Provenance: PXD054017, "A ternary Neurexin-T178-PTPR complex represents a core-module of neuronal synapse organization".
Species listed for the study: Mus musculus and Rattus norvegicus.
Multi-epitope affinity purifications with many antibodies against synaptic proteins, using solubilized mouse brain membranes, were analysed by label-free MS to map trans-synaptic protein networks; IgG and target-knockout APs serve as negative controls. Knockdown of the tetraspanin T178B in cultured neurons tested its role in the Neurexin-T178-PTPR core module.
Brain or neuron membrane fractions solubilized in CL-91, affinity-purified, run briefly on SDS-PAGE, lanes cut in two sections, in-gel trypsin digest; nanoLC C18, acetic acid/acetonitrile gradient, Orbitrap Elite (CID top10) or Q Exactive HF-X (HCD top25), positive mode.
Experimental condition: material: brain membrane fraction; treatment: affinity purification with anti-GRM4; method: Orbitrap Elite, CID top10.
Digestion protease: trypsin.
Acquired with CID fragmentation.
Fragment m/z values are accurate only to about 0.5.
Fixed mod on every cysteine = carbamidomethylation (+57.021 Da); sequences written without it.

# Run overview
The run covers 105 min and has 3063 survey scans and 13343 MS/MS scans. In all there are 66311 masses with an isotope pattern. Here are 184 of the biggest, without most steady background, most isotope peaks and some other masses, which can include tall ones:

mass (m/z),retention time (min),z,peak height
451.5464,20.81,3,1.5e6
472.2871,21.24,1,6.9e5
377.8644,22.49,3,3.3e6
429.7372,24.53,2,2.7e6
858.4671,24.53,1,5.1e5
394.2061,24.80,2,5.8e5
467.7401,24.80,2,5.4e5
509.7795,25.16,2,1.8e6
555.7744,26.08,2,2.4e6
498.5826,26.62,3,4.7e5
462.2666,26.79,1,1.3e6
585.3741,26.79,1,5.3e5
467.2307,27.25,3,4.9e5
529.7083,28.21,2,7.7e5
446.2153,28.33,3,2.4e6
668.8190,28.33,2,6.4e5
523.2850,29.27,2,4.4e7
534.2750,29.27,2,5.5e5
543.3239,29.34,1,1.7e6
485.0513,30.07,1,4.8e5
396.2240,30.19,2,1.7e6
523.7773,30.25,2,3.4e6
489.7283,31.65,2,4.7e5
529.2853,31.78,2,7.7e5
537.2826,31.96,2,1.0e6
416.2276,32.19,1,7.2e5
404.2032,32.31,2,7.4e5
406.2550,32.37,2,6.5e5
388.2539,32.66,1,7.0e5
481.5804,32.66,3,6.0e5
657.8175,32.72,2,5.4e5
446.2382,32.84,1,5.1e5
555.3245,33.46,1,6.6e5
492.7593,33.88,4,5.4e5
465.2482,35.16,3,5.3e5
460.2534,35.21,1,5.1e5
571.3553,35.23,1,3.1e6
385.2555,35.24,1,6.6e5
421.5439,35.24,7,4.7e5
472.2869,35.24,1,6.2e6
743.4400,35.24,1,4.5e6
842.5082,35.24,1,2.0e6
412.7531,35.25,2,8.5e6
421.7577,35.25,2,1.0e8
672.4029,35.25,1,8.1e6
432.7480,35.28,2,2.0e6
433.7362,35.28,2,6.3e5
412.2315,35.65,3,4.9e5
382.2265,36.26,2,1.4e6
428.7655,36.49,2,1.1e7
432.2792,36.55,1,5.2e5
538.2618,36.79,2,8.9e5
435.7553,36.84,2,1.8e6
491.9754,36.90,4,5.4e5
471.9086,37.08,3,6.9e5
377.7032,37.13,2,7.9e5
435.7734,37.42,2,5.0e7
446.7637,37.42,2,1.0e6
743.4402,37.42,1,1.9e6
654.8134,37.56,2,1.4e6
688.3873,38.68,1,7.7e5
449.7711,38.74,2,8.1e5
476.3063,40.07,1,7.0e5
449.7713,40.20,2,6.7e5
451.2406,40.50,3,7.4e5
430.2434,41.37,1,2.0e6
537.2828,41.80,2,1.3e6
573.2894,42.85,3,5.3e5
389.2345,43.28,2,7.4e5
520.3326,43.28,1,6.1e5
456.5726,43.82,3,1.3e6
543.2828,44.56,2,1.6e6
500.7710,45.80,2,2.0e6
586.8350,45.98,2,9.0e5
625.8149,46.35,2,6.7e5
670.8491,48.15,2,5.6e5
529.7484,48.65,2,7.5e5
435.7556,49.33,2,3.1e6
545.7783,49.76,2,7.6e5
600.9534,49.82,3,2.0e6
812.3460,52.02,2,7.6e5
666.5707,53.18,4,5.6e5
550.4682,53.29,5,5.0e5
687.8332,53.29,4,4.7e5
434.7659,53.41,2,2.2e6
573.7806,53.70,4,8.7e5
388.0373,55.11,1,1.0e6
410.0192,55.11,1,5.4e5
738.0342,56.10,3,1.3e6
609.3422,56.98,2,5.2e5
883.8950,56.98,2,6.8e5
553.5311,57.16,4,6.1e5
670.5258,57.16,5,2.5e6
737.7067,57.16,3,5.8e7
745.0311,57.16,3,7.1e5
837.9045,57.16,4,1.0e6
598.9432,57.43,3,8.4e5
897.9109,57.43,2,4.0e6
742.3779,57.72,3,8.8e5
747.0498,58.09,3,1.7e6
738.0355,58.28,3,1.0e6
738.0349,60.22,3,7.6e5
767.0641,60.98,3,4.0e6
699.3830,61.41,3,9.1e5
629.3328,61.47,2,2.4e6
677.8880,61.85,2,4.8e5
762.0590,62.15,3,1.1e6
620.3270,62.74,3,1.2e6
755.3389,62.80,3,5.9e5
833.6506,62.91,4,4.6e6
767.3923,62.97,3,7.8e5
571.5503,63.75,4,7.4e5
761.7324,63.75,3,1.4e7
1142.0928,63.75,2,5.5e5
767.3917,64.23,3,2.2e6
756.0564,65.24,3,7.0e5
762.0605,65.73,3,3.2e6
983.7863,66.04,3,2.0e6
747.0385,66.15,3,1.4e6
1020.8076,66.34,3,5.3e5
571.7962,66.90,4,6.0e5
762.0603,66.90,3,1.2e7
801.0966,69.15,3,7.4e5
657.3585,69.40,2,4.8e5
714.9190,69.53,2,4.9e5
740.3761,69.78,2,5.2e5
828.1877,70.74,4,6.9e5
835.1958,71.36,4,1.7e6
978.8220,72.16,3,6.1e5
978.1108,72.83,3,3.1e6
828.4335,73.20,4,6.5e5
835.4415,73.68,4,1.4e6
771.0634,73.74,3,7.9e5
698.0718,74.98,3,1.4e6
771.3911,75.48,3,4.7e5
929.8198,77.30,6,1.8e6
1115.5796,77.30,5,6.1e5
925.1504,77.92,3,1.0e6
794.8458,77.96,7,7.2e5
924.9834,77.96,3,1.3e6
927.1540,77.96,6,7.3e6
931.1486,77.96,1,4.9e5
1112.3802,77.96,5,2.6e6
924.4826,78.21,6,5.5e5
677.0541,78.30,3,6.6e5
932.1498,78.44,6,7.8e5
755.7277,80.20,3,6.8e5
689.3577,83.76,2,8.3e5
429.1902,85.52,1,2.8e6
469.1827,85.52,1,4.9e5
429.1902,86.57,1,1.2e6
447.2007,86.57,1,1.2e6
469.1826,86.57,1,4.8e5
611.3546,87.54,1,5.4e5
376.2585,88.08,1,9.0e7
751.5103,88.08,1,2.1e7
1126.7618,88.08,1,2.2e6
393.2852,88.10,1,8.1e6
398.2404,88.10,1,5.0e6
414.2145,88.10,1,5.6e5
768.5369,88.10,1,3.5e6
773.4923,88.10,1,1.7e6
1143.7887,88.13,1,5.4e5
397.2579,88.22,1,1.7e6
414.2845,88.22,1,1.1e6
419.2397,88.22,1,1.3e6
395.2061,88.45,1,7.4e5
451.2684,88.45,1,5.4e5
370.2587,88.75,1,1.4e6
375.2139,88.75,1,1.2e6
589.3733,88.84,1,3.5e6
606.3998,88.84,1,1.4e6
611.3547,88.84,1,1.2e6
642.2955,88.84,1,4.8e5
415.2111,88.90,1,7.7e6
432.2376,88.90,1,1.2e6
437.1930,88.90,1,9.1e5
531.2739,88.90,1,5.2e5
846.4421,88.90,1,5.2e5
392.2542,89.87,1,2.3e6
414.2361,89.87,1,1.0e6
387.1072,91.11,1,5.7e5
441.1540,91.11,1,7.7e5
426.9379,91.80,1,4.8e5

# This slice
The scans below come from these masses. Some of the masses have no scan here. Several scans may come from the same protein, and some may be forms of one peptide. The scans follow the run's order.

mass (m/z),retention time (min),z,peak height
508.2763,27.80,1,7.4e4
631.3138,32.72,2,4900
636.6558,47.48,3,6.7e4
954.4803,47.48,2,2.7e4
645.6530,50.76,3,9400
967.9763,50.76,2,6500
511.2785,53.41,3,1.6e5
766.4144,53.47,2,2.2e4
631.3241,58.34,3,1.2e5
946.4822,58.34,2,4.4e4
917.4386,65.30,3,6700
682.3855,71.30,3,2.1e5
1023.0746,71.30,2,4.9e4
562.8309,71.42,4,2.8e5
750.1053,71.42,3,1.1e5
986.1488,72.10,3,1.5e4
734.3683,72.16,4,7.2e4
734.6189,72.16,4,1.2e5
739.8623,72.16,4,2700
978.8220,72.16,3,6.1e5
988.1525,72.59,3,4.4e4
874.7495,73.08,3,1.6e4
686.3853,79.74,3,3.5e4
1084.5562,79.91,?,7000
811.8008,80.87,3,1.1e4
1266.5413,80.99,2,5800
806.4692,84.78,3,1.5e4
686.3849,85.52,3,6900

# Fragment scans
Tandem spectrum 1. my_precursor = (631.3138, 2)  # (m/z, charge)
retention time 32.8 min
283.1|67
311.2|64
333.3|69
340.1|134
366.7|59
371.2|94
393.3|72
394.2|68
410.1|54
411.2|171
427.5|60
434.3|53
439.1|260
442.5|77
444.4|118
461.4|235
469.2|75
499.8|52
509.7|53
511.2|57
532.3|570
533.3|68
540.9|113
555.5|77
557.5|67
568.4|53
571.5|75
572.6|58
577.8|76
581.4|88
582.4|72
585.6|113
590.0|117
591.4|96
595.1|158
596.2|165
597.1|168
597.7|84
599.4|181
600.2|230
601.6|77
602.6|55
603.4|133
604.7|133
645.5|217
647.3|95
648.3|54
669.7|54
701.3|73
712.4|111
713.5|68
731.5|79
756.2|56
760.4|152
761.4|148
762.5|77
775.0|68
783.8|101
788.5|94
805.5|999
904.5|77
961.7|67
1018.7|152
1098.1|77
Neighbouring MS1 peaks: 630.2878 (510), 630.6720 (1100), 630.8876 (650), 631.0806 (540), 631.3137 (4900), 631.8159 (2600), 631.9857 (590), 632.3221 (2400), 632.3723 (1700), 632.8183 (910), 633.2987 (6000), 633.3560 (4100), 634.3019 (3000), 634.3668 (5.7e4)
Annotation: y3 +SVK at 333.3, y4 +Q at 461.4, y5 +A at 532.3, y6 +I at 645.5, y7 +C at 805.5, y9 +GV at 961.7, y10 +G at 1018.7, y4-NH3 at 444.4, y7-NH3 at 788.5, b6-H2O at 599.4, b6-NH3 at 600.2, b7-H2O at 712.4, y5 isotope at 533.3
Best candidate: ENGGVCIAQSVK (99%)
From: Metabotropic glutamate receptor 4 (Grm4, P31423, Rattus norvegicus)

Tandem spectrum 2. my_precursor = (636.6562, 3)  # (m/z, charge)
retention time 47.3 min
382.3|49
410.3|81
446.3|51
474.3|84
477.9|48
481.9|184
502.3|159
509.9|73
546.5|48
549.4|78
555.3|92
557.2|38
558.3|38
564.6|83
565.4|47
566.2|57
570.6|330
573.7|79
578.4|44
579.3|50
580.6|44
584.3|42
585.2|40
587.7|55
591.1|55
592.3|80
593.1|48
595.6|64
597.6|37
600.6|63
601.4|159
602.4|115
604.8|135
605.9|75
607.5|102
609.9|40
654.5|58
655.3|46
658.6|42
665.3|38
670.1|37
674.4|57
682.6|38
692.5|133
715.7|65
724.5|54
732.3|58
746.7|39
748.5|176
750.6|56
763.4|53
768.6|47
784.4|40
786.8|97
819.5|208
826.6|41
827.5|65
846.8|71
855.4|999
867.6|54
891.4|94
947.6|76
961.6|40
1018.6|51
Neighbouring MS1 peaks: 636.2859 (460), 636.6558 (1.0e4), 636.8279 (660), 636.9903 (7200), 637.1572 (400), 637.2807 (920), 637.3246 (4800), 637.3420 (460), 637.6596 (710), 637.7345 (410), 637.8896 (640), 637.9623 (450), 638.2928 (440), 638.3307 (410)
Annotation: y4 at 502.3, y5 +V at 601.4, y6 +M(+15.99) at 748.5, y7 +A at 819.5, y7++ at 410.3, y8 +Q at 947.6, y8++ at 474.3, y9 +A at 1018.6, y9++ at 509.9, y15++ at 855.4, b9 at 961.6
Best candidate: VVPSDTYQAQAM(+15.99)VDIVR (99%)
From: Metabotropic glutamate receptor 4 (Grm4, P31423, Rattus norvegicus)

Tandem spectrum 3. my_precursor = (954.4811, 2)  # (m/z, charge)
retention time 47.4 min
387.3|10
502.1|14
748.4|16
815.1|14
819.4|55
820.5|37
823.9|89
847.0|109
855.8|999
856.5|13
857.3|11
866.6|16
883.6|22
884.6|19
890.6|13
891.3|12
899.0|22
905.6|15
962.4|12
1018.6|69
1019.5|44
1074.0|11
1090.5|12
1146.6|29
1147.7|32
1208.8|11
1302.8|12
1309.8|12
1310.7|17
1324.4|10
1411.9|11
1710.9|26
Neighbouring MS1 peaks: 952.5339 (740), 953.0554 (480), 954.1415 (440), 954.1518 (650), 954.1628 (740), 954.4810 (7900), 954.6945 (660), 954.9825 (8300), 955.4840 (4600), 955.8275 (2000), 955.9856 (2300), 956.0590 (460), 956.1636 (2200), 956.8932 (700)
Same neutral mass as scan 2, at another charge and at about the same time. The peaks in common include that scan's y7, y9 and y15++.
Annotation: y3 +IVR at 387.3, y7 at 819.4, y9 +AQ at 1018.6, y10 +Q at 1146.6, y15++ at 855.8, y7 isotope at 820.5, y9 isotope at 1019.5
Best candidate: VVPSDTYQAQAM(+15.99)VDIVR (99%)
From: Metabotropic glutamate receptor 4 (Grm4, P31423, Rattus norvegicus)

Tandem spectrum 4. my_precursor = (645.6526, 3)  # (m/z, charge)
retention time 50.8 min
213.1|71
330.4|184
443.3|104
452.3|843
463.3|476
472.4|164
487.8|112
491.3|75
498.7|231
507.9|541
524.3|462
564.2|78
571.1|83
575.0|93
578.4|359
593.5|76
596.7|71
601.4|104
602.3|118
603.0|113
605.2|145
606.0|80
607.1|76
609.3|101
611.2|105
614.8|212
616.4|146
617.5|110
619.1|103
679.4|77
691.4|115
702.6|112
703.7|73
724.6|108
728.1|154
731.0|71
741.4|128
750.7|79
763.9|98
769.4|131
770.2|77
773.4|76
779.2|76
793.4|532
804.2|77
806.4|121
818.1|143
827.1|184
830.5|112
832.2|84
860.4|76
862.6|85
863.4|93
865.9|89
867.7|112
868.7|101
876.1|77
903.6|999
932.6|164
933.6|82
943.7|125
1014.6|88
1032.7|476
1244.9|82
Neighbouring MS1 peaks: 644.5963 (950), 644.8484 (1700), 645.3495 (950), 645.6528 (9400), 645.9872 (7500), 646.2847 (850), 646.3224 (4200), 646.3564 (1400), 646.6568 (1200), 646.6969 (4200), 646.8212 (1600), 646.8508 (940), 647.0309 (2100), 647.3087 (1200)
Annotation: y4 at 491.3, y5 +S at 578.4, y6 +L at 691.4, y7 +D at 806.4, y8 +P at 903.6, y9++ +A at 487.8, y16++ at 863.4, b6 at 702.6, b7 +A at 773.4, b8 +S at 860.4, b10 +TA at 1032.7, b12 +PD at 1244.9, b13++ +L at 679.4, b9-H2O++ at 472.4, b10-H2O at 1014.6, b10-H2O++ at 507.9, b4 or y8++ at 452.3
Best candidate: IPQISYASTAPDLSDNSR (99%)
From: Metabotropic glutamate receptor 4 (Grm4, P31423, Rattus norvegicus)

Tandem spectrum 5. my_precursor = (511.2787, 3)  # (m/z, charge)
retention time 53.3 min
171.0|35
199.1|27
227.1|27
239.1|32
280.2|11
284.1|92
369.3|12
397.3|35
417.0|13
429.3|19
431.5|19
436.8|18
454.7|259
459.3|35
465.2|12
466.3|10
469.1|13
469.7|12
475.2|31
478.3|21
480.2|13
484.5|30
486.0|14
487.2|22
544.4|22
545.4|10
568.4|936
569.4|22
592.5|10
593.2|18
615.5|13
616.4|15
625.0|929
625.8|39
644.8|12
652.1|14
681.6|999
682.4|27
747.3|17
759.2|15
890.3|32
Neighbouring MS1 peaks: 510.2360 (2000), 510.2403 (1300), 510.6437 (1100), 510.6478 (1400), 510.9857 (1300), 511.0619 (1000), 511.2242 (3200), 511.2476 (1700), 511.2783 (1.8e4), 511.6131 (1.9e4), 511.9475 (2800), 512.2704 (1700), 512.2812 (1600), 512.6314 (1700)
Annotation: y7++ at 459.3, y9++ +FA at 568.4, y10++ +I at 625.0, y11++ +I at 681.6, y11+++ at 454.7, b2 +GI at 171.0, b3 +I at 284.1, b4 +I at 397.3, b5 +F at 544.4, b9++ at 487.2, b9-H2O++ at 478.3, b5 isotope at 545.4
Best candidate: GIIIFANEDDIRR (99%)
From: Metabotropic glutamate receptor 4 (Grm4, P31423, Rattus norvegicus) (or a close relative)

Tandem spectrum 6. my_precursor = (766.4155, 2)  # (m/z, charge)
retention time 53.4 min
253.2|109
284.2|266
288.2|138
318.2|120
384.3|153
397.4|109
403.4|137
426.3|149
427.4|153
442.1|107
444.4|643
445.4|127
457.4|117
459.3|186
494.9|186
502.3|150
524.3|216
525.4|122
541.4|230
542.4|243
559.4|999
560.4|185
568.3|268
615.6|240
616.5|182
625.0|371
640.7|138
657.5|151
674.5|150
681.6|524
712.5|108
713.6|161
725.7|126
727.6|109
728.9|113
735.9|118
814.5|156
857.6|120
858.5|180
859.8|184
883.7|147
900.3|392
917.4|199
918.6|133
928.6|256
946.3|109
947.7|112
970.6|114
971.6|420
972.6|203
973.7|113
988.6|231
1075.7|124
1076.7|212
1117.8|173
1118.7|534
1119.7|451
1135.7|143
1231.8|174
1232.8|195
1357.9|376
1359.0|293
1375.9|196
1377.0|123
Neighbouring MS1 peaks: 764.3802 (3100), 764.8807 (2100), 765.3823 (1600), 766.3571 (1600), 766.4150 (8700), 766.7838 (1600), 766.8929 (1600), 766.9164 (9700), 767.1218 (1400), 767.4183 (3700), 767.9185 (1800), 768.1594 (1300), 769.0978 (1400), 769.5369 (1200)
The same neutral mass as scan 5, in a different charge state and at about the same time. The peaks in common include scan 5's b3, b4, y7++, y9++, y10++ and y11++.
Annotation: y3 +IRR at 444.4, y4 +D at 559.4, y5 +D at 674.5, y7 +NE at 917.4, y7++ at 459.3, y8 +A at 988.6, y8++ at 494.9, y9 +F at 1135.7, y9++ at 568.3, y10++ +I at 625.0, y11++ +I at 681.6, b3 +GII at 284.2, b4 +I at 397.4, b6 +FA at 615.6, b8 +NE at 858.5, b12 at 1357.9, y3-H2O at 426.3, y3-NH3 at 427.4, y4-H2O at 541.4, y4-NH3 at 542.4, y5-NH3 at 657.5, y8-H2O at 970.6, b7-NH3 at 712.5, y3 isotope at 445.4, y4 isotope at 560.4, b12 isotope at 1359.0
Best candidate: GIIIFANEDDIRR (99%)
From: Metabotropic glutamate receptor 4 (Grm4, P31423, Rattus norvegicus) (or a close relative)

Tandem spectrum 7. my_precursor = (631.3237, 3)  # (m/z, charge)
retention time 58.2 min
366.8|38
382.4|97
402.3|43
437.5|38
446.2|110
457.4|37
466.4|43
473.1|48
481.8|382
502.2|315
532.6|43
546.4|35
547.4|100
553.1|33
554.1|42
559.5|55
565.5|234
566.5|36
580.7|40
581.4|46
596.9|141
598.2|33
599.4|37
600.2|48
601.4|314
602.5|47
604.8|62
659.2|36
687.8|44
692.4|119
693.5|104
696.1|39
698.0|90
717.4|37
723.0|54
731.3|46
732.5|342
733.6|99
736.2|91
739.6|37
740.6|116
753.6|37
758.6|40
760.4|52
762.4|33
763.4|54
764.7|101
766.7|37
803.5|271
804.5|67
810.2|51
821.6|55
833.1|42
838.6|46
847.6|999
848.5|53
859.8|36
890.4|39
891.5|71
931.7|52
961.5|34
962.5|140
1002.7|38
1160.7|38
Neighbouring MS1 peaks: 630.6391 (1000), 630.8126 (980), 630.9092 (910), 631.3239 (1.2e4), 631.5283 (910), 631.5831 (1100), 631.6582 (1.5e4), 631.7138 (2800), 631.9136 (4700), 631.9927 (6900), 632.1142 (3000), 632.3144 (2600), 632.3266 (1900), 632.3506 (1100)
Against scan 2, this peptide measures about 16.00 Da lighter. Recurring here: scan 2's b9, y4 and y5. Shifted by that mass, divided by the ion's charge: scan 2's y6 to 732.5, y7 to 803.5, y8++ to 466.4, y9 to 1002.7, y15++ to 847.6.
Annotation: y4 at 502.2, y5 +V at 601.4, y6 +M at 732.5, y7 +A at 803.5, y8++ +Q at 466.4, y9 +A at 1002.7, y12++ +TYQ at 698.0, y15++ +PSD at 847.6, b6 at 599.4, b7 +Y at 762.4, b8 +Q at 890.4, b9 +A at 961.5, b11 +QA at 1160.7, y5 isotope at 602.5, y6 isotope at 733.6, y7 isotope at 804.5
Best candidate: VVPSDTYQAQAMVDIVR (99%)
From: Metabotropic glutamate receptor 4 (Grm4, P31423, Rattus norvegicus)

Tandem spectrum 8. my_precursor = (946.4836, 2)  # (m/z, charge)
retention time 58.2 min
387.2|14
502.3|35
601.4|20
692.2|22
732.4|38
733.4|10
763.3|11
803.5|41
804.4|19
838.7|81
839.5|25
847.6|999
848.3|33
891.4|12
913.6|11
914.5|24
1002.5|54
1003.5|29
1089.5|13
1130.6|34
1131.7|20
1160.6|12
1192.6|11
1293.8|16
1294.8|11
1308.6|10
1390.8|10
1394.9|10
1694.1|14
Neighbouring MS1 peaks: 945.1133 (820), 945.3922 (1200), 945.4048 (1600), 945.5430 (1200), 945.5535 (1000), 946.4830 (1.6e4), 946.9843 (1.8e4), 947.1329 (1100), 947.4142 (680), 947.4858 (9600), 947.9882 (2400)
The same neutral mass as scan 7, at another charge and at about the same time. The peaks in common include that scan's b11, y4, y5, y6, y7, y9 and y15++.
Annotation: y4 at 502.3, y5 +V at 601.4, y6 +M at 732.4, y7 +A at 803.5, y9 +AQ at 1002.5, y10 +Q at 1130.6, y15++ at 847.6, b10 at 1089.5, b11 +A at 1160.6, y8-NH3 at 914.5, y15-H2O++ at 838.7, y6 isotope at 733.4, y7 isotope at 804.4, y9 isotope at 1003.5, y10 isotope at 1131.7
Best candidate: VVPSDTYQAQAMVDIVR (99%)
From: Metabotropic glutamate receptor 4 (Grm4, P31423, Rattus norvegicus)

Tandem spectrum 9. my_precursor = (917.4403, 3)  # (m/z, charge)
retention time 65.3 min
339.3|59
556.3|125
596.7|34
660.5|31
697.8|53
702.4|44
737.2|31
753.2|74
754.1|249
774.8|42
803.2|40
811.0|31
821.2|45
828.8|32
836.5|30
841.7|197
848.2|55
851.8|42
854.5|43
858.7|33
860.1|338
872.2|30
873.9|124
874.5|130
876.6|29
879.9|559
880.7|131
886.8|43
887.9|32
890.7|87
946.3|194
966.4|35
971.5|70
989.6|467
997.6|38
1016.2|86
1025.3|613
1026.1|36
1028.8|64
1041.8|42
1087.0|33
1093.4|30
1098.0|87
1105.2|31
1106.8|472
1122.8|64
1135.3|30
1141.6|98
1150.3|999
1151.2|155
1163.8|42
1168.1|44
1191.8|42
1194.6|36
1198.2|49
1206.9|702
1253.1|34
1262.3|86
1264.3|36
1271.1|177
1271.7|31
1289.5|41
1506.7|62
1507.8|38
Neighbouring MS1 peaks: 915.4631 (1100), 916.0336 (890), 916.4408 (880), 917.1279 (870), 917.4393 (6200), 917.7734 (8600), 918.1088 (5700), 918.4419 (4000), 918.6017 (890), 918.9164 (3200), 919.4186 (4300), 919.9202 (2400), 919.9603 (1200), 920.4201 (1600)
Compared with scan 4, this peptide measures about 815.36 Da heavier. The peaks in common include scan 4's b6. Moved by the same mass, divided by the ion's charge: that scan's y6 to 1506.7 (y12 here), y16++ to 1271.1 (y22++ here).
Annotation: y4 at 556.3, y12 at 1506.7, y12++ at 754.1, y14++ +PD at 860.1, y16++ +TA at 946.3, y17++ +S at 989.6, y18++ +A at 1025.3, y19++ +Y at 1106.8, y20++ +S at 1150.3, y21++ +I at 1206.9, y22++ +Q at 1271.1, y23+++ +P at 879.9, b3 +IPQ at 339.3, b6 +ISY at 702.4, y10-NH3 at 1289.5, y18-H2O++ at 1016.2, y22-H2O+++ at 841.7, y23-H2O+++ at 873.9, y12 isotope at 1507.8
Best candidate: IPQISYASTAPDLSDNSRYDFFSR (99%)
From: Metabotropic glutamate receptor 4 (Grm4, P31423, Rattus norvegicus)

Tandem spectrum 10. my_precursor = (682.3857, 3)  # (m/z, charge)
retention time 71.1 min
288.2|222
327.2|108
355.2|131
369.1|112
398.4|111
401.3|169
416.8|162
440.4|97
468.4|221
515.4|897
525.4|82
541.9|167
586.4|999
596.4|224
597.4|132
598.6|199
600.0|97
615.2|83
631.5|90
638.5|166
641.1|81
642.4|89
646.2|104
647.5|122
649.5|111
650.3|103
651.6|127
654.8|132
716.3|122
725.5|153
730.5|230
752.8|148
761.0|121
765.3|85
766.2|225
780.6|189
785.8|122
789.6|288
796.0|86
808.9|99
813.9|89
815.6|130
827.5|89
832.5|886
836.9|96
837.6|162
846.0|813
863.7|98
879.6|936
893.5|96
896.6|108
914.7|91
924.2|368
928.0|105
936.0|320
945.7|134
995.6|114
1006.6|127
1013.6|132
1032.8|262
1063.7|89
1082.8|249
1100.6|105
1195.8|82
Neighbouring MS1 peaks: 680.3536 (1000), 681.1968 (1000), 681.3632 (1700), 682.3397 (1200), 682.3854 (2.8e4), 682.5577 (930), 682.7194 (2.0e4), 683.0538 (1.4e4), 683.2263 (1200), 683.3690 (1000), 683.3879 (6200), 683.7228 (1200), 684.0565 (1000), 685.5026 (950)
Annotation: y2 +LR at 288.2, y3 +I at 401.3, y4 +N at 515.4, y5 +A at 586.4, y7 +M(+15.99)V at 832.5, y7++ at 416.8, y8 +I at 945.7, y9 +S at 1032.8, y14++ at 725.5, y15++ +A at 761.0, y16++ +G at 789.6, y17++ +I at 846.0, y19++ +GV at 924.2, b4 at 355.2, b5 +I at 468.4, b6 +G at 525.4, b7 +A at 596.4, b10 +SGS at 827.5, b12 +SV at 1013.6, b13 +S at 1100.6, b16++ +IM(+15.99)V at 730.5, b17++ +A at 766.2, b19++ +NI at 879.6, b20++ +L at 936.0, b12-H2O at 995.6, b13-H2O++ at 541.9, b14-H2O++ at 598.6, a4 at 327.2, a5 at 440.4
Best candidate: VVGVIGASGSSVSIM(+15.99)VANILR (99%)
From: Metabotropic glutamate receptor 4 (Grm4, P31423, Rattus norvegicus) (or a close relative)

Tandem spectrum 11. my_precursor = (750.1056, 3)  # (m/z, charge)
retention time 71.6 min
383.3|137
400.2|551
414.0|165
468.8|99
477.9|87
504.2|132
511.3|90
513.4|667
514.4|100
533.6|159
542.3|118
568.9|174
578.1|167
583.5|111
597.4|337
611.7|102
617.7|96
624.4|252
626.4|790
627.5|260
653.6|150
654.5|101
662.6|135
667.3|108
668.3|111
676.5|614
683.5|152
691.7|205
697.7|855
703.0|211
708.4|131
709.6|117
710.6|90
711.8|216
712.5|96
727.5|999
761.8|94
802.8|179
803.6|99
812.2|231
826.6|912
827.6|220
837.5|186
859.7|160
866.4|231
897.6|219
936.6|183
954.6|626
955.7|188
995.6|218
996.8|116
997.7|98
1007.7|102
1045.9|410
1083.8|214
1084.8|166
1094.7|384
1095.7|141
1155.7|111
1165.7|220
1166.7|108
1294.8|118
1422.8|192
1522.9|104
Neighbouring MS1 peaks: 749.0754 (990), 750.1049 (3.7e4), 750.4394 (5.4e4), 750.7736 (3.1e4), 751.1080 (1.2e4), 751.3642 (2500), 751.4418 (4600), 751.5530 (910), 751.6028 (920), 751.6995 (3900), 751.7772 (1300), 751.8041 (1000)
Annotation: y3 +PKR at 400.2, y4 +L at 513.4, y5 +I at 626.4, y6 +T at 727.5, y7 +V at 826.6, y7++ at 414.0, y8 +A at 897.6, y9 +G at 954.6, y9++ at 477.9, y10 +E at 1083.8, y11++ +A at 578.1, y19++ at 1045.9, y19+++ at 697.7, b6 at 624.4, b9 +LEE at 995.6, b10 +V at 1094.7, b11 +A at 1165.7, b11++ at 583.5, b12 +E at 1294.8, b13++ +G at 676.5, b14 +A at 1422.8, b14++ at 711.8, b15++ +V at 761.8, b16++ +T at 812.2, y3-NH3 at 383.3, y11-H2O++ at 568.9, b14-H2O++ at 703.0, b17-H2O++ at 859.7, y10++ or y15+++ at 542.3, y4 isotope at 514.4, y7 isotope at 827.6, y9 isotope at 955.7, y10 isotope at 1084.8, b10 isotope at 1095.7, b11 isotope at 1166.7
Best candidate: SAPVLRLEEVAEGAVTILPKR (99%)
From: Metabotropic glutamate receptor 4 (Grm4, P31423, Rattus norvegicus)

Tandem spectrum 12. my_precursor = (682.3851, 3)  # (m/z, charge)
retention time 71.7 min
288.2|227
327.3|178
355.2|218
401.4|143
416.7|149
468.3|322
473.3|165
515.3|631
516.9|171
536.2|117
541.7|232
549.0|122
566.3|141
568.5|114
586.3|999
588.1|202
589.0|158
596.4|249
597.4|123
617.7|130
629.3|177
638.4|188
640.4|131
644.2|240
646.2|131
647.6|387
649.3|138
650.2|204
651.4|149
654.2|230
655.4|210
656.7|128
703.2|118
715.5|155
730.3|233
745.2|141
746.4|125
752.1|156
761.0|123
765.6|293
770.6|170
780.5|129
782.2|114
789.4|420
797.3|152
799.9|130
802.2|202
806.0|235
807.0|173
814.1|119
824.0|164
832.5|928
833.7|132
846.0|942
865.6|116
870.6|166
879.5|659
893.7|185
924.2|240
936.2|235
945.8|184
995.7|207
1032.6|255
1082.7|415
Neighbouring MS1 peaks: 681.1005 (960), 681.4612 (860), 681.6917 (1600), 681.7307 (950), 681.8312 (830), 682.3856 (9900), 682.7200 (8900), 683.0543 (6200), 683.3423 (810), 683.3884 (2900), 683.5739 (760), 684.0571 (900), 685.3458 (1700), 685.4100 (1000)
Same precursor as scan 10. Recurring here: scan 10's y5, y7, y7++, y9, y15++, y16++, y17++ and y19++.
Annotation: y2 +LR at 288.2, y3 +I at 401.4, y4 +N at 515.3, y5 +A at 586.3, y7 +M(+15.99)V at 832.5, y7++ at 416.7, y8++ +I at 473.3, y9 +S at 1032.6, y9++ at 516.9, y10++ +V at 566.3, y15++ at 761.0, y16++ +G at 789.4, y17++ +I at 846.0, y19++ +GV at 924.2, b4 at 355.2, b5 +I at 468.3, b7 +GA at 596.4, b16++ at 730.3, b19++ +ANI at 879.5, b20++ +L at 936.2, b18-H2O++ at 814.1, b19-H2O++ at 870.6, a4 at 327.3, a8 at 655.4, b7 isotope at 597.4
Best candidate: VVGVIGASGSSVSIM(+15.99)VANILR (99%)
From: Metabotropic glutamate receptor 4 (Grm4, P31423, Rattus norvegicus) (or a close relative)

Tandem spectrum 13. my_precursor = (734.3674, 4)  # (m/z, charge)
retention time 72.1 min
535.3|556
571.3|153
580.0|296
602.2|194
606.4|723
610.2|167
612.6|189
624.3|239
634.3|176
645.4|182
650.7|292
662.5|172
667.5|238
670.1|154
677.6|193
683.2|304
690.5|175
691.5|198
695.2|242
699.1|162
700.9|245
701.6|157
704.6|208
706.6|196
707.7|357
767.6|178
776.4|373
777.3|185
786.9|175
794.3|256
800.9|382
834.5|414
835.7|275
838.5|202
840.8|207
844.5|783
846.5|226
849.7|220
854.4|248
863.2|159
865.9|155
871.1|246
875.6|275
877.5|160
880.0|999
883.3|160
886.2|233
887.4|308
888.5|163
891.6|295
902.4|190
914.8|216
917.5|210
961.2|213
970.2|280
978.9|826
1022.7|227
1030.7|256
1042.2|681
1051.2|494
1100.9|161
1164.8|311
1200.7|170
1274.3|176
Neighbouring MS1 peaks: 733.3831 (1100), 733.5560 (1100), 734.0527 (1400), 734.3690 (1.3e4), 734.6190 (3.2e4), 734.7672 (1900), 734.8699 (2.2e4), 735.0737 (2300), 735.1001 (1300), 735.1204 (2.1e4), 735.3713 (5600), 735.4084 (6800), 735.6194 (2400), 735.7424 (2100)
Annotation: y4 at 535.3, y5 +A at 606.4, y7 +VE at 834.5, y8 +G at 891.6, y11 +GES at 1164.8, y13++ +SY at 707.7, y15++ +EG at 800.9, y16++ +S at 844.5, y17++ +A at 880.0, y20++ +STL at 1030.7, b6 at 776.4, b7 +V at 875.6, b16++ at 886.2, b17++ +G at 914.8, b19++ +ES at 1022.7, b20++ +G at 1051.2, b21++ +V at 1100.9, b23++ +EA at 1200.7, b24++ +F at 1274.3, b20-H2O++ at 1042.2, b18++ or y9 at 978.9, b6 isotope at 777.3, y7 isotope at 835.7
Best candidate: ALKWNYVSTLASEGSYGESGVEAFIQK (99%)
From: Metabotropic glutamate receptor 4 (Grm4, P31423, Rattus norvegicus)

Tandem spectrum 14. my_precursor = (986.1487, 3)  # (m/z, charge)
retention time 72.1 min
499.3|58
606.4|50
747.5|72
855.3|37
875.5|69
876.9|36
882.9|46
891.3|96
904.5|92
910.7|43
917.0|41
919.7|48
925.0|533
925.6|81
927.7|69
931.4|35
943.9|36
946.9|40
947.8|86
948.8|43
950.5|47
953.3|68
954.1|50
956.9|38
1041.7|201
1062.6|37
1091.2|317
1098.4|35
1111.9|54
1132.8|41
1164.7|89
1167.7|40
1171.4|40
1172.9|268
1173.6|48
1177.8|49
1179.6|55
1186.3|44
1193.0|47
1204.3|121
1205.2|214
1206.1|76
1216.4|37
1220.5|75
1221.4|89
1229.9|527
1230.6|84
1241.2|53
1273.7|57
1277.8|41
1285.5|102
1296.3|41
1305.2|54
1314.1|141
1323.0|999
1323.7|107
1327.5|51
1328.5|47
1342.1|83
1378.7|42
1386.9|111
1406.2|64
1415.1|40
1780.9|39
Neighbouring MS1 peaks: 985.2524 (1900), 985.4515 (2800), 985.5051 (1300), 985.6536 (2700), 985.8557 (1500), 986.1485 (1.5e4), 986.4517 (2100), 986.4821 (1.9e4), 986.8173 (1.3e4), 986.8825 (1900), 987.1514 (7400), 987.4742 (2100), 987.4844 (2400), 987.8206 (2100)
Compared with scan 13, this peptide measures about 21.98 Da heavier. The peaks in common include that scan's b7, y5 and y11. Shifted by that mass, divided by the ion's charge: scan 13's b17++ to 925.6, b21++ to 1111.9, b24++ to 1285.5, y17++ to 891.3, y20++ to 1041.7.
Annotation: y5 at 606.4, y11 at 1164.7, y12 +Y at 1327.5, y17 at 1780.9, y17++ at 891.3, y18++ +L at 947.8, y20++ +ST at 1041.7, y21++ +V at 1091.2, y22++ +Y at 1172.9, y23++ +N at 1229.9, y24++ +W at 1323.0, y25++ +K at 1386.9, y25+++ at 925.0, b4 at 499.3, b7 +NYV at 875.5, b17++ at 925.6, b21++ at 1111.9, b24++ +EAF at 1285.5, b25++ +I at 1342.1, b11-NH3 at 1230.6, y24-H2O++ or y24-NH3++ at 1314.1, y12 isotope at 1328.5
Best candidate: ALKWNYVSTLASEGSYGESGVEAFIQK and a sodium ion in place of a proton (+21.982 Da), position not fixed by the fragments (90%)
From: Metabotropic glutamate receptor 4 (Grm4, P31423, Rattus norvegicus)

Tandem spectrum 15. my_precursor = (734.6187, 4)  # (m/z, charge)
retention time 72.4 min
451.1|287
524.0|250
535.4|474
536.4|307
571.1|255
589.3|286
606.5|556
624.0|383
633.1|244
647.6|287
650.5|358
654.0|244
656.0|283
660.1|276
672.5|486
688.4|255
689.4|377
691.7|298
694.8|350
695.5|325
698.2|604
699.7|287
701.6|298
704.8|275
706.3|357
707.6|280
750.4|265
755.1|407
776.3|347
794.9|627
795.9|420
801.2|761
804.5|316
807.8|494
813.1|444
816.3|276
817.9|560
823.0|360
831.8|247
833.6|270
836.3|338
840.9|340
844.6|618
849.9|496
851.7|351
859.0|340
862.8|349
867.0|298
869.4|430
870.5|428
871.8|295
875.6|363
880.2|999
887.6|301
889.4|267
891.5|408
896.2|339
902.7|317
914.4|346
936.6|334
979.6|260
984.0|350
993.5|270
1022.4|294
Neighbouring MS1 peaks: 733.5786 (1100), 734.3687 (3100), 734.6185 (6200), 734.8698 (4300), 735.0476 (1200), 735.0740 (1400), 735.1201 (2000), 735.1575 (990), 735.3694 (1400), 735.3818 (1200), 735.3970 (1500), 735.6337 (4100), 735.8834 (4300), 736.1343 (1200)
Annotation: y4 at 535.4, y5 +A at 606.5, y8 +GVE at 891.5, y15++ at 801.2, y16++ +S at 844.6, y17++ +A at 880.2, y18++ +L at 936.6, b7 at 875.6, b15++ at 804.5, b17++ +YG at 914.4
Best candidate: ALKWNYVSTLASEGSYGESGVEAFIQK with an M+1 precursor (90%)
From: Metabotropic glutamate receptor 4 (Grm4, P31423, Rattus norvegicus)

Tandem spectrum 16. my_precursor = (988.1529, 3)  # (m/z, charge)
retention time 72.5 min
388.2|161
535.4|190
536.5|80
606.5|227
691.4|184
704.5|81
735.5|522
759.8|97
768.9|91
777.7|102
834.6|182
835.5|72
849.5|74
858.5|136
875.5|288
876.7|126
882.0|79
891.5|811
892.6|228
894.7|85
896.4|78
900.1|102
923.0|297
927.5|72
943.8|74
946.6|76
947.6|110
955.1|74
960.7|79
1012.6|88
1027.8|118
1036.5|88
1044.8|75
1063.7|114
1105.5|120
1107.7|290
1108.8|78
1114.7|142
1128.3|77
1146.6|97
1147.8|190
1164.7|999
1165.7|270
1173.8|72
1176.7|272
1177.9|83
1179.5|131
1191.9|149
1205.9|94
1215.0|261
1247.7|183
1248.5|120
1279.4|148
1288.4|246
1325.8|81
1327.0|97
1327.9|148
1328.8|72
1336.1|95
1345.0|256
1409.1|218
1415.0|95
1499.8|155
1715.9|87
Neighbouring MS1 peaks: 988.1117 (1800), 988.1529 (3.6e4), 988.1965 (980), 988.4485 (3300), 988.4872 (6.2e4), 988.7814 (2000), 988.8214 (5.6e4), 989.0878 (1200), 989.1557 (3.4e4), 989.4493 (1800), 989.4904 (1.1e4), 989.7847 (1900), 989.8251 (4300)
Compared with scan 13, the neutral mass is about 28.00 Da heavier. Recurring here: scan 13's b7, y4, y5, y7, y8 and y11. Shifted by that mass, divided by the ion's charge: that scan's b16++ to 900.1, b19++ to 1036.5, b21++ to 1114.7, b23++ to 1215.0, b24++ to 1288.4.
Annotation: y3 +IQK at 388.2, y4 +F at 535.4, y5 +A at 606.5, y6 +E at 735.5, y7 +V at 834.6, y8 +G at 891.5, y10 +ES at 1107.7, y11 +G at 1164.7, y12 +Y at 1327.9, y14 +GS(+27.99) at 1499.8, y16 +SE at 1715.9, y20++ at 1044.8, y24++ at 1325.8, b7 at 875.5, b9 +ST at 1063.7, b10 +L at 1176.7, b11 +A at 1247.7, b16++ at 900.1, b19++ +GES at 1036.5, b21++ +GV at 1114.7, b22++ +E at 1179.5, b23++ +A at 1215.0, b24++ +F at 1288.4, b25++ +I at 1345.0, b26++ +Q at 1409.1, y9-H2O at 960.7, y11-H2O at 1146.6, y16-H2O++ at 849.5, b19-H2O++ at 1027.8, y16++ or b7-NH3 at 858.5, y4 isotope at 536.5, y7 isotope at 835.5, y8 isotope at 892.6, y10 isotope at 1108.8, y11 isotope at 1165.7, b10 isotope at 1177.9, b11 isotope at 1248.5, y12 isotope at 1328.8
Best candidate: ALKWNYVSTLASEGS(+27.99)YGESGVEAFIQK (55%); ALKWNYVSTLAS(+27.99)EGSYGESGVEAFIQK (30%)
From: Metabotropic glutamate receptor 4 (Grm4, P31423, Rattus norvegicus)

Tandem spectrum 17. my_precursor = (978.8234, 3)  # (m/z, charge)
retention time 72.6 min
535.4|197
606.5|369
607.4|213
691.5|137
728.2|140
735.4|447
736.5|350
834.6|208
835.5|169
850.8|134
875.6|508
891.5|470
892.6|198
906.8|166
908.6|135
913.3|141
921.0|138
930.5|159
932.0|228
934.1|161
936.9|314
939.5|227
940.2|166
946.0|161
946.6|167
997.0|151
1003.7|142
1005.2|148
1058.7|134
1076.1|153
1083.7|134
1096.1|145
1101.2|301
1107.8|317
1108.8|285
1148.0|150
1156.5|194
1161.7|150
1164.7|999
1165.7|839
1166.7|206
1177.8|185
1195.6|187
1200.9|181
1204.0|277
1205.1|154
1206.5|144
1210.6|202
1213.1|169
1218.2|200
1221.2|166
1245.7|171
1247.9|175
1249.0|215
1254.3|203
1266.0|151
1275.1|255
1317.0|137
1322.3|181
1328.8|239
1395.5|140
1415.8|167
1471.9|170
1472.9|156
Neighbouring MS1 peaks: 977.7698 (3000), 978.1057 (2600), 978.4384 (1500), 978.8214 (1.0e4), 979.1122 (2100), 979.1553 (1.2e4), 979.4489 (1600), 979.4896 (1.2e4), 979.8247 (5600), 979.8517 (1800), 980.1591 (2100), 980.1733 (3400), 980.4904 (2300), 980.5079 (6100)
The same neutral mass as scan 13, in a different charge state and at about the same time. Shared peaks include scan 13's b7, b23++, y4, y5, y7, y8 and y11.
Annotation: y4 at 535.4, y5 +A at 606.5, y6 +E at 735.4, y7 +V at 834.6, y8 +G at 891.5, y10 +ES at 1107.8, y11 +G at 1164.7, y14 +GSY at 1471.9, y18++ at 936.9, y22++ at 1161.7, b7 at 875.6, b23++ at 1200.9, y8 isotope at 892.6, y11 isotope at 1165.7, y14 isotope at 1472.9
Best candidate: ALKWNYVSTLASEGSYGESGVEAFIQK (99%)
From: Metabotropic glutamate receptor 4 (Grm4, P31423, Rattus norvegicus)

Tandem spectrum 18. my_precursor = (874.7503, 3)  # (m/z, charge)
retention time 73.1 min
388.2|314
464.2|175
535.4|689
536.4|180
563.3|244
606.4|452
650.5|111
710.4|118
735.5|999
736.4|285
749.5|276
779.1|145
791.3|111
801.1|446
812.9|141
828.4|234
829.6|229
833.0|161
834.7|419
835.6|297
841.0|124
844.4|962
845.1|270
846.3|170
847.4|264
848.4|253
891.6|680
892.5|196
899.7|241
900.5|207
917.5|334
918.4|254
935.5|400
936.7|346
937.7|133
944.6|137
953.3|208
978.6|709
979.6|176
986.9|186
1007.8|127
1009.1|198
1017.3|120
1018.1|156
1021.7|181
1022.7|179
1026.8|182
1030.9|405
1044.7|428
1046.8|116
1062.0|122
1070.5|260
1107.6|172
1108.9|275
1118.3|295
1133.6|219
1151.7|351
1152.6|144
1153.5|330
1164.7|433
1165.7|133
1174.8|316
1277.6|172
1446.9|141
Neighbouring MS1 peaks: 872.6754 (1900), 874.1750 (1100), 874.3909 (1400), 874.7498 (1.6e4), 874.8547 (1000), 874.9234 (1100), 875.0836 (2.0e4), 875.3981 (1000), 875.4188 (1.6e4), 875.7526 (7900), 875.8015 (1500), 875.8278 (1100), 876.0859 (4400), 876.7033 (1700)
Against scan 13, this peptide measures about 312.21 Da lighter. Recurring here: scan 13's y4, y5, y7, y8, y11, y15++, y16++ and y20++. Moved by the same mass, divided by the ion's charge: scan 13's b6 to 464.2 (b3 here), b7 to 563.3 (b4 here), b21++ to 944.6 (b18++ here), b23++ to 1044.7 (b20++ here), b24++ to 1118.3 (b21++ here).
Annotation: y3 +IQK at 388.2, y4 +F at 535.4, y5 +A at 606.4, y6 +E at 735.5, y7 +V at 834.7, y8 +G at 891.6, y9 +S at 978.6, y10 +E at 1107.6, y11 +G at 1164.7, y15++ at 801.1, y16++ +S at 844.4, y20++ at 1030.9, b3 +WNY at 464.2, b4 +V at 563.3, b5 +S at 650.5, b8 +TLA at 935.5, b10 +SE at 1151.7, b18++ at 944.6, b19++ +E at 1009.1, b20++ +A at 1044.7, b21++ +F at 1118.3, b22++ +I at 1174.8, y20-H2O++ at 1021.7, b8-H2O at 917.5, b10-H2O at 1133.6, b12-H2O at 1277.6, b14-H2O++ at 749.5, y4 isotope at 536.4, y8 isotope at 892.5, y9 isotope at 979.6, b10 isotope at 1152.6, y11 isotope at 1165.7
Best candidate: WNYVSTLASEGSYGESGVEAFIQK (99%)
From: Metabotropic glutamate receptor 4 (Grm4, P31423, Rattus norvegicus)

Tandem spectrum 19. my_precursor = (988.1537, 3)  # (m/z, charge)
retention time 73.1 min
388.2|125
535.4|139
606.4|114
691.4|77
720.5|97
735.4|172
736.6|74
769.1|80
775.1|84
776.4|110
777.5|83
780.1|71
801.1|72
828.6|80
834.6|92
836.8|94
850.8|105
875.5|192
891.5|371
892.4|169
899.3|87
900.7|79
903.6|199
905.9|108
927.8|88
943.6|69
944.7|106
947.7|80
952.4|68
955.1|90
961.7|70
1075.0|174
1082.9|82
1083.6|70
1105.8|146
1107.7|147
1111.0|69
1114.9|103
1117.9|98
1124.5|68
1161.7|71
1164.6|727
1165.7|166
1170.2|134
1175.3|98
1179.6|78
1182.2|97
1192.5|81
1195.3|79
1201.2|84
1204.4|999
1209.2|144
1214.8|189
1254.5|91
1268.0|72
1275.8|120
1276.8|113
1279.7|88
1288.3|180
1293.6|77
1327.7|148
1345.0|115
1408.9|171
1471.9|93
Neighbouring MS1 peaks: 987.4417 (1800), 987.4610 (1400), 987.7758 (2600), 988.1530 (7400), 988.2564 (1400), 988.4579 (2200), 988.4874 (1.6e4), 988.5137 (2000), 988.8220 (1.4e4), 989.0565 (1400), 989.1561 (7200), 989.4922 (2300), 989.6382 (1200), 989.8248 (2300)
Annotation: y3 +IQK at 388.2, y4 +F at 535.4, y5 +A at 606.4, y6 +E at 735.4, y7 +V at 834.6, y8 +G at 891.5, y10 +ES at 1107.7, y11 +G at 1164.6, y12 +Y at 1327.7, y14 +GS at 1471.9, y15++ +E at 801.1, b6 at 776.4, b7 +V at 875.5, b11 at 1275.8, b14++ +SEG at 775.1, b21++ at 1114.9, b23++ +EA at 1214.8, b24++ +F at 1288.3, b25++ +I at 1345.0, b26++ +Q at 1408.9, b22-H2O++ at 1170.2, y8 isotope at 892.4, y11 isotope at 1165.7, b11 isotope at 1276.8
Best candidate: ALKWNYVST(+27.99)LASEGSYGESGVEAFIQK (30%); ALKWNYVS(+27.99)TLASEGSYGESGVEAFIQK (30%); (+27.99)-ALKWNYVSTLASEGSYGESGVEAFIQK (10%); ALKWNYVSTLAS(+27.99)EGSYGESGVEAFIQK (5%)
From: Metabotropic glutamate receptor 4 (Grm4, P31423, Rattus norvegicus), if the peptide is right

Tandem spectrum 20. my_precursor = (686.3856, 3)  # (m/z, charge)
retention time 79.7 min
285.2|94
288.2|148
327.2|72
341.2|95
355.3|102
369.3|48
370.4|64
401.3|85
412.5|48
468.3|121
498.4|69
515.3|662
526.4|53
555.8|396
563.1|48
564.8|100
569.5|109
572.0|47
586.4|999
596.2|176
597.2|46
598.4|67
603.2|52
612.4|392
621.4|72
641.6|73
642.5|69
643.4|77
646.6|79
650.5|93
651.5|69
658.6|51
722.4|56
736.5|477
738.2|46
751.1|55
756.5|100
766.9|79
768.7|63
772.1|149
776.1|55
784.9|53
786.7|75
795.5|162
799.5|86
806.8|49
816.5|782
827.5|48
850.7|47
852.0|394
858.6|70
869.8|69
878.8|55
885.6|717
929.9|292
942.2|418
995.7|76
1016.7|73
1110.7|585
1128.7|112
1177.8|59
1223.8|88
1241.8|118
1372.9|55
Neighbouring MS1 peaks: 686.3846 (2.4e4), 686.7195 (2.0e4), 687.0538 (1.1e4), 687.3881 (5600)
Relative to scan 10, the neutral mass is about 12.00 Da heavier. The peaks in common include scan 10's b4, b5, b10, y2, y3, y4 and y5. Moved by the same mass, divided by the ion's charge: scan 10's b16++ to 736.5, b17++ to 772.1, b19++ to 885.6, b20++ to 942.2, y15++ to 766.9.
Annotation: y2 +LR at 288.2, y3 +I at 401.3, y4 +N at 515.3, y5 +A at 586.4, y7 +MV at 816.5, y15++ at 766.9, y16++ +G at 795.5, y17++ +I at 852.0, y19++ +GV at 929.9, b4 at 355.3, b5 +I at 468.3, b10 at 827.5, b13 +SVS(+27.99) at 1128.7, b13++ at 564.8, b14 +I at 1241.8, b14++ at 621.4, b15 +M at 1372.9, b16++ +V at 736.5, b17++ +A at 772.1, b19++ +NI at 885.6, b20++ +L at 942.2, y7-NH3 at 799.5, y12-H2O++ at 650.5, b12-H2O at 995.7, b13-H2O++ at 555.8, b14-H2O++ at 612.4
Best candidate: VVGVIGASGSSVS(+27.99)IMVANILR (50%); VVGVIGASGSS(+27.99)VSIMVANILR (25%); VVGVIGASGS(+27.99)SVSIMVANILR (5%); VVGVIGAS(+27.99)GSSVSIMVANILR (5%)
From: Metabotropic glutamate receptor 4 (Grm4, P31423, Rattus norvegicus) (or a close relative)

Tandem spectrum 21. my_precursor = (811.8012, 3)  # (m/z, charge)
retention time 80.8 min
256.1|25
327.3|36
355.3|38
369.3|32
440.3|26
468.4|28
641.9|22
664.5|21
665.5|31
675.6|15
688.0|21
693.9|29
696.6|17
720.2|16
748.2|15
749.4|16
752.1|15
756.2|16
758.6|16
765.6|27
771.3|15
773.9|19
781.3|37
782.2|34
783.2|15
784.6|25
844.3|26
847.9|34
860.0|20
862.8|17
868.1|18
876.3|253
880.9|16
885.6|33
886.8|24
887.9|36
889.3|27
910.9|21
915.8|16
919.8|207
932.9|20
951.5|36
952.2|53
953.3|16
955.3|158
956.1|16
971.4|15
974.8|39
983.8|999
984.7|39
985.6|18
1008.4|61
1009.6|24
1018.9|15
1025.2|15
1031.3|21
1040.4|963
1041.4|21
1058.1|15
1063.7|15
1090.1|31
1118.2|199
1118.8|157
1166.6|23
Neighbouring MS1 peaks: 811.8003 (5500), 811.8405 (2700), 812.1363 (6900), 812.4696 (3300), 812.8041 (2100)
Against scan 10, the neutral mass is about 388.25 Da heavier. Shared peaks include scan 10's b4 and b5. Shifted by that mass, divided by the ion's charge: that scan's y14++ to 919.8 (y17++ here), y15++ to 955.3 (y18++ here), y16++ to 983.8 (y19++ here), y17++ to 1040.4 (y20++ here), y19++ to 1118.2 (y22++ here).
Annotation: y16++ at 876.3, y17++ +S at 919.8, y18++ +A at 955.3, y19++ +G at 983.8, y20++ +I at 1040.4, y22++ +GV at 1118.2, b3 +VVG at 256.1, b4 +V at 355.3, b5 +I at 468.4, y7-H2O at 885.6, y7-H2O isotope at 886.8
Best candidate: VVGVIGASGSSVSIM(+15.99)VANILRLFK (90%)
From: Metabotropic glutamate receptor 4 (Grm4, P31423, Rattus norvegicus)

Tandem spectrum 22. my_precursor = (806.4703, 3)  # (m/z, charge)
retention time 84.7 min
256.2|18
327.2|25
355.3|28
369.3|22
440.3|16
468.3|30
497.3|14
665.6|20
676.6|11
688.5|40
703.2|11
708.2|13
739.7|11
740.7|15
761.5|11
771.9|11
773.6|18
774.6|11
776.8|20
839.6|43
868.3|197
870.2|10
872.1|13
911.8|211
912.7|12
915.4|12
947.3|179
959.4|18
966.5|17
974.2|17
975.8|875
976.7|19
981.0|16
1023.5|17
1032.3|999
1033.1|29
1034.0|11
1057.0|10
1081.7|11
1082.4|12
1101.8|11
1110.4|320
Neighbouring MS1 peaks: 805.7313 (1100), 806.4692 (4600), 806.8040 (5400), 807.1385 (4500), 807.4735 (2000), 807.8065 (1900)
Relative to scan 21, the neutral mass is about 15.99 Da lighter. The peaks in common include that scan's b4 and b5. Shifted by that mass, divided by the ion's charge: that scan's y16++ to 868.3, y17++ to 911.8, y18++ to 947.3, y19++ to 975.8, y20++ to 1032.3.
Annotation: y15++ at 839.6, y16++ +G at 868.3, y17++ +S at 911.8, y18++ +A at 947.3, y19++ +G at 975.8, y20++ +I at 1032.3, y20+++ at 688.5, y22++ +GV at 1110.4, b4 at 355.3, b5 +I at 468.3, a4 at 327.2
Best candidate: VVGVIGASGSSVSIMVANILRLFK (90%)
From: Metabotropic glutamate receptor 4 (Grm4, P31423, Rattus norvegicus)

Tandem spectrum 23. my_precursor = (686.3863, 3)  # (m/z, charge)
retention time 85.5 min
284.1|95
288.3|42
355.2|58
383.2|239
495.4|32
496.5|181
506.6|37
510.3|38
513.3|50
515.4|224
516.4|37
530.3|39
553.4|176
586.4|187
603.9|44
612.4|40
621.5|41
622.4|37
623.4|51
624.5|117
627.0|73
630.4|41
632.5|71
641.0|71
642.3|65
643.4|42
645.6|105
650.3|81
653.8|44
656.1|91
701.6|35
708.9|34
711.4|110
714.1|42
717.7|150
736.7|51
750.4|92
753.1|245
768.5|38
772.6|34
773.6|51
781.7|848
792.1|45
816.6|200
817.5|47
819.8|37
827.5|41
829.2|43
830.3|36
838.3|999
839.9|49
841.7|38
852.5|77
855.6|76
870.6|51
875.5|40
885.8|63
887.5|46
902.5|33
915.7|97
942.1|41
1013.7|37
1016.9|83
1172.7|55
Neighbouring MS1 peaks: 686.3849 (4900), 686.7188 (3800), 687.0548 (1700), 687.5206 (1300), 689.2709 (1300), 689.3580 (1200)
Compared with scan 10, this peptide measures about 12.00 Da heavier. Recurring here: scan 10's y2, y4 and y5. Shifted by that mass, divided by the ion's charge: scan 10's b20++ to 942.1.
Annotation: y2 +LR at 288.3, y4 +NI at 515.4, y5 +A at 586.4, y7 +MV at 816.6, y12++ at 645.6, y14++ +SG at 717.7, y15++ +A at 753.1, y16++ +G at 781.7, y17++ +I at 838.3, y18++ +V at 887.5, b4 at 383.2, b5 +I at 496.5, b6 +G at 553.4, b7 +A at 624.5, b8 +S at 711.4, b9 +G at 768.5, b10 +S at 855.6, b14++ at 621.5, b20++ at 942.1, b9-H2O at 750.4, y4 isotope at 516.4, y7 isotope at 817.5
Best candidate: (+27.99)-VVGVIGASGSSVSIMVANILR (90%)
From: Metabotropic glutamate receptor 4 (Grm4, P31423, Rattus norvegicus) (or a close relative)

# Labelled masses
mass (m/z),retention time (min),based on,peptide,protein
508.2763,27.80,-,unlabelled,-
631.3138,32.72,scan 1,ENGGVCIAQSVK,Grm4
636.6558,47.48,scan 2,VVPSDTYQAQAM(+15.99)VDIVR,Grm4
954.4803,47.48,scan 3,VVPSDTYQAQAM(+15.99)VDIVR,Grm4
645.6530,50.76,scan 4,IPQISYASTAPDLSDNSR,Grm4
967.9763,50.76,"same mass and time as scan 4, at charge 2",IPQISYASTAPDLSDNSR,Grm4
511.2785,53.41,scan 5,GIIIFANEDDIRR,Grm4 (or a close relative)
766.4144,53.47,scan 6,GIIIFANEDDIRR,Grm4 (or a close relative)
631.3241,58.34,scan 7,VVPSDTYQAQAMVDIVR,Grm4
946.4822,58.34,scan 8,VVPSDTYQAQAMVDIVR,Grm4
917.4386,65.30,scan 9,IPQISYASTAPDLSDNSRYDFFSR,Grm4
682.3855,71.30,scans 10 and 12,VVGVIGASGSSVSIM(+15.99)VANILR,Grm4 (or a close relative)
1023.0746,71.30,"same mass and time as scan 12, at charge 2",VVGVIGASGSSVSIM(+15.99)VANILR,Grm4 (or a close relative)
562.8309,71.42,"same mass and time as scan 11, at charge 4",SAPVLRLEEVAEGAVTILPKR,Grm4
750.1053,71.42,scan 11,SAPVLRLEEVAEGAVTILPKR,Grm4
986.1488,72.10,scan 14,ALKWNYVSTLASEGSYGESGVEAFIQK with a sodium ion in place of a proton (+21.982 Da); the site is not settled,Grm4
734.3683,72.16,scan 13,ALKWNYVSTLASEGSYGESGVEAFIQK,Grm4
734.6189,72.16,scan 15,ALKWNYVSTLASEGSYGESGVEAFIQK with an M+1 precursor,Grm4
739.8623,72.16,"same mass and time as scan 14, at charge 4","ALKWNYVSTLASEGSYGESGVEAFIQK and a sodium ion in place of a proton (+21.982 Da), position not fixed by the fragments",Grm4
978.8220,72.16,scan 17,ALKWNYVSTLASEGSYGESGVEAFIQK,Grm4
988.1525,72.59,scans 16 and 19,ALKWNYVSTLASEGS(+27.99)YGESGVEAFIQK (site uncertain),Grm4
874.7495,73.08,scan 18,WNYVSTLASEGSYGESGVEAFIQK,Grm4
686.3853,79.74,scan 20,VVGVIGASGSSVS(+27.99)IMVANILR (site uncertain),Grm4 (or a close relative)
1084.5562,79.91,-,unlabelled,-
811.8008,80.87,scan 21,VVGVIGASGSSVSIM(+15.99)VANILRLFK,Grm4
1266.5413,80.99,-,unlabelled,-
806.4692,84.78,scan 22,VVGVIGASGSSVSIMVANILRLFK,Grm4
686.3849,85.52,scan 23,(+27.99)-VVGVIGASGSSVSIMVANILR,Grm4 (or a close relative)

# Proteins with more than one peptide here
- Scans 1, 2, 3, 4, 5, 6, 7, 8, 9, 10, 11, 12, 13, 14, 15, 16, 17, 18, 20, 21, 22 and 23: 10 peptides of Metabotropic glutamate receptor 4 (Grm4, P31423, Rattus norvegicus). These scans cover residues 150-241, 244-255, 280-292 and 318-338 of its 912 residues. 2 of the peptides could also come from a close relative. Scan 19 may belong here too.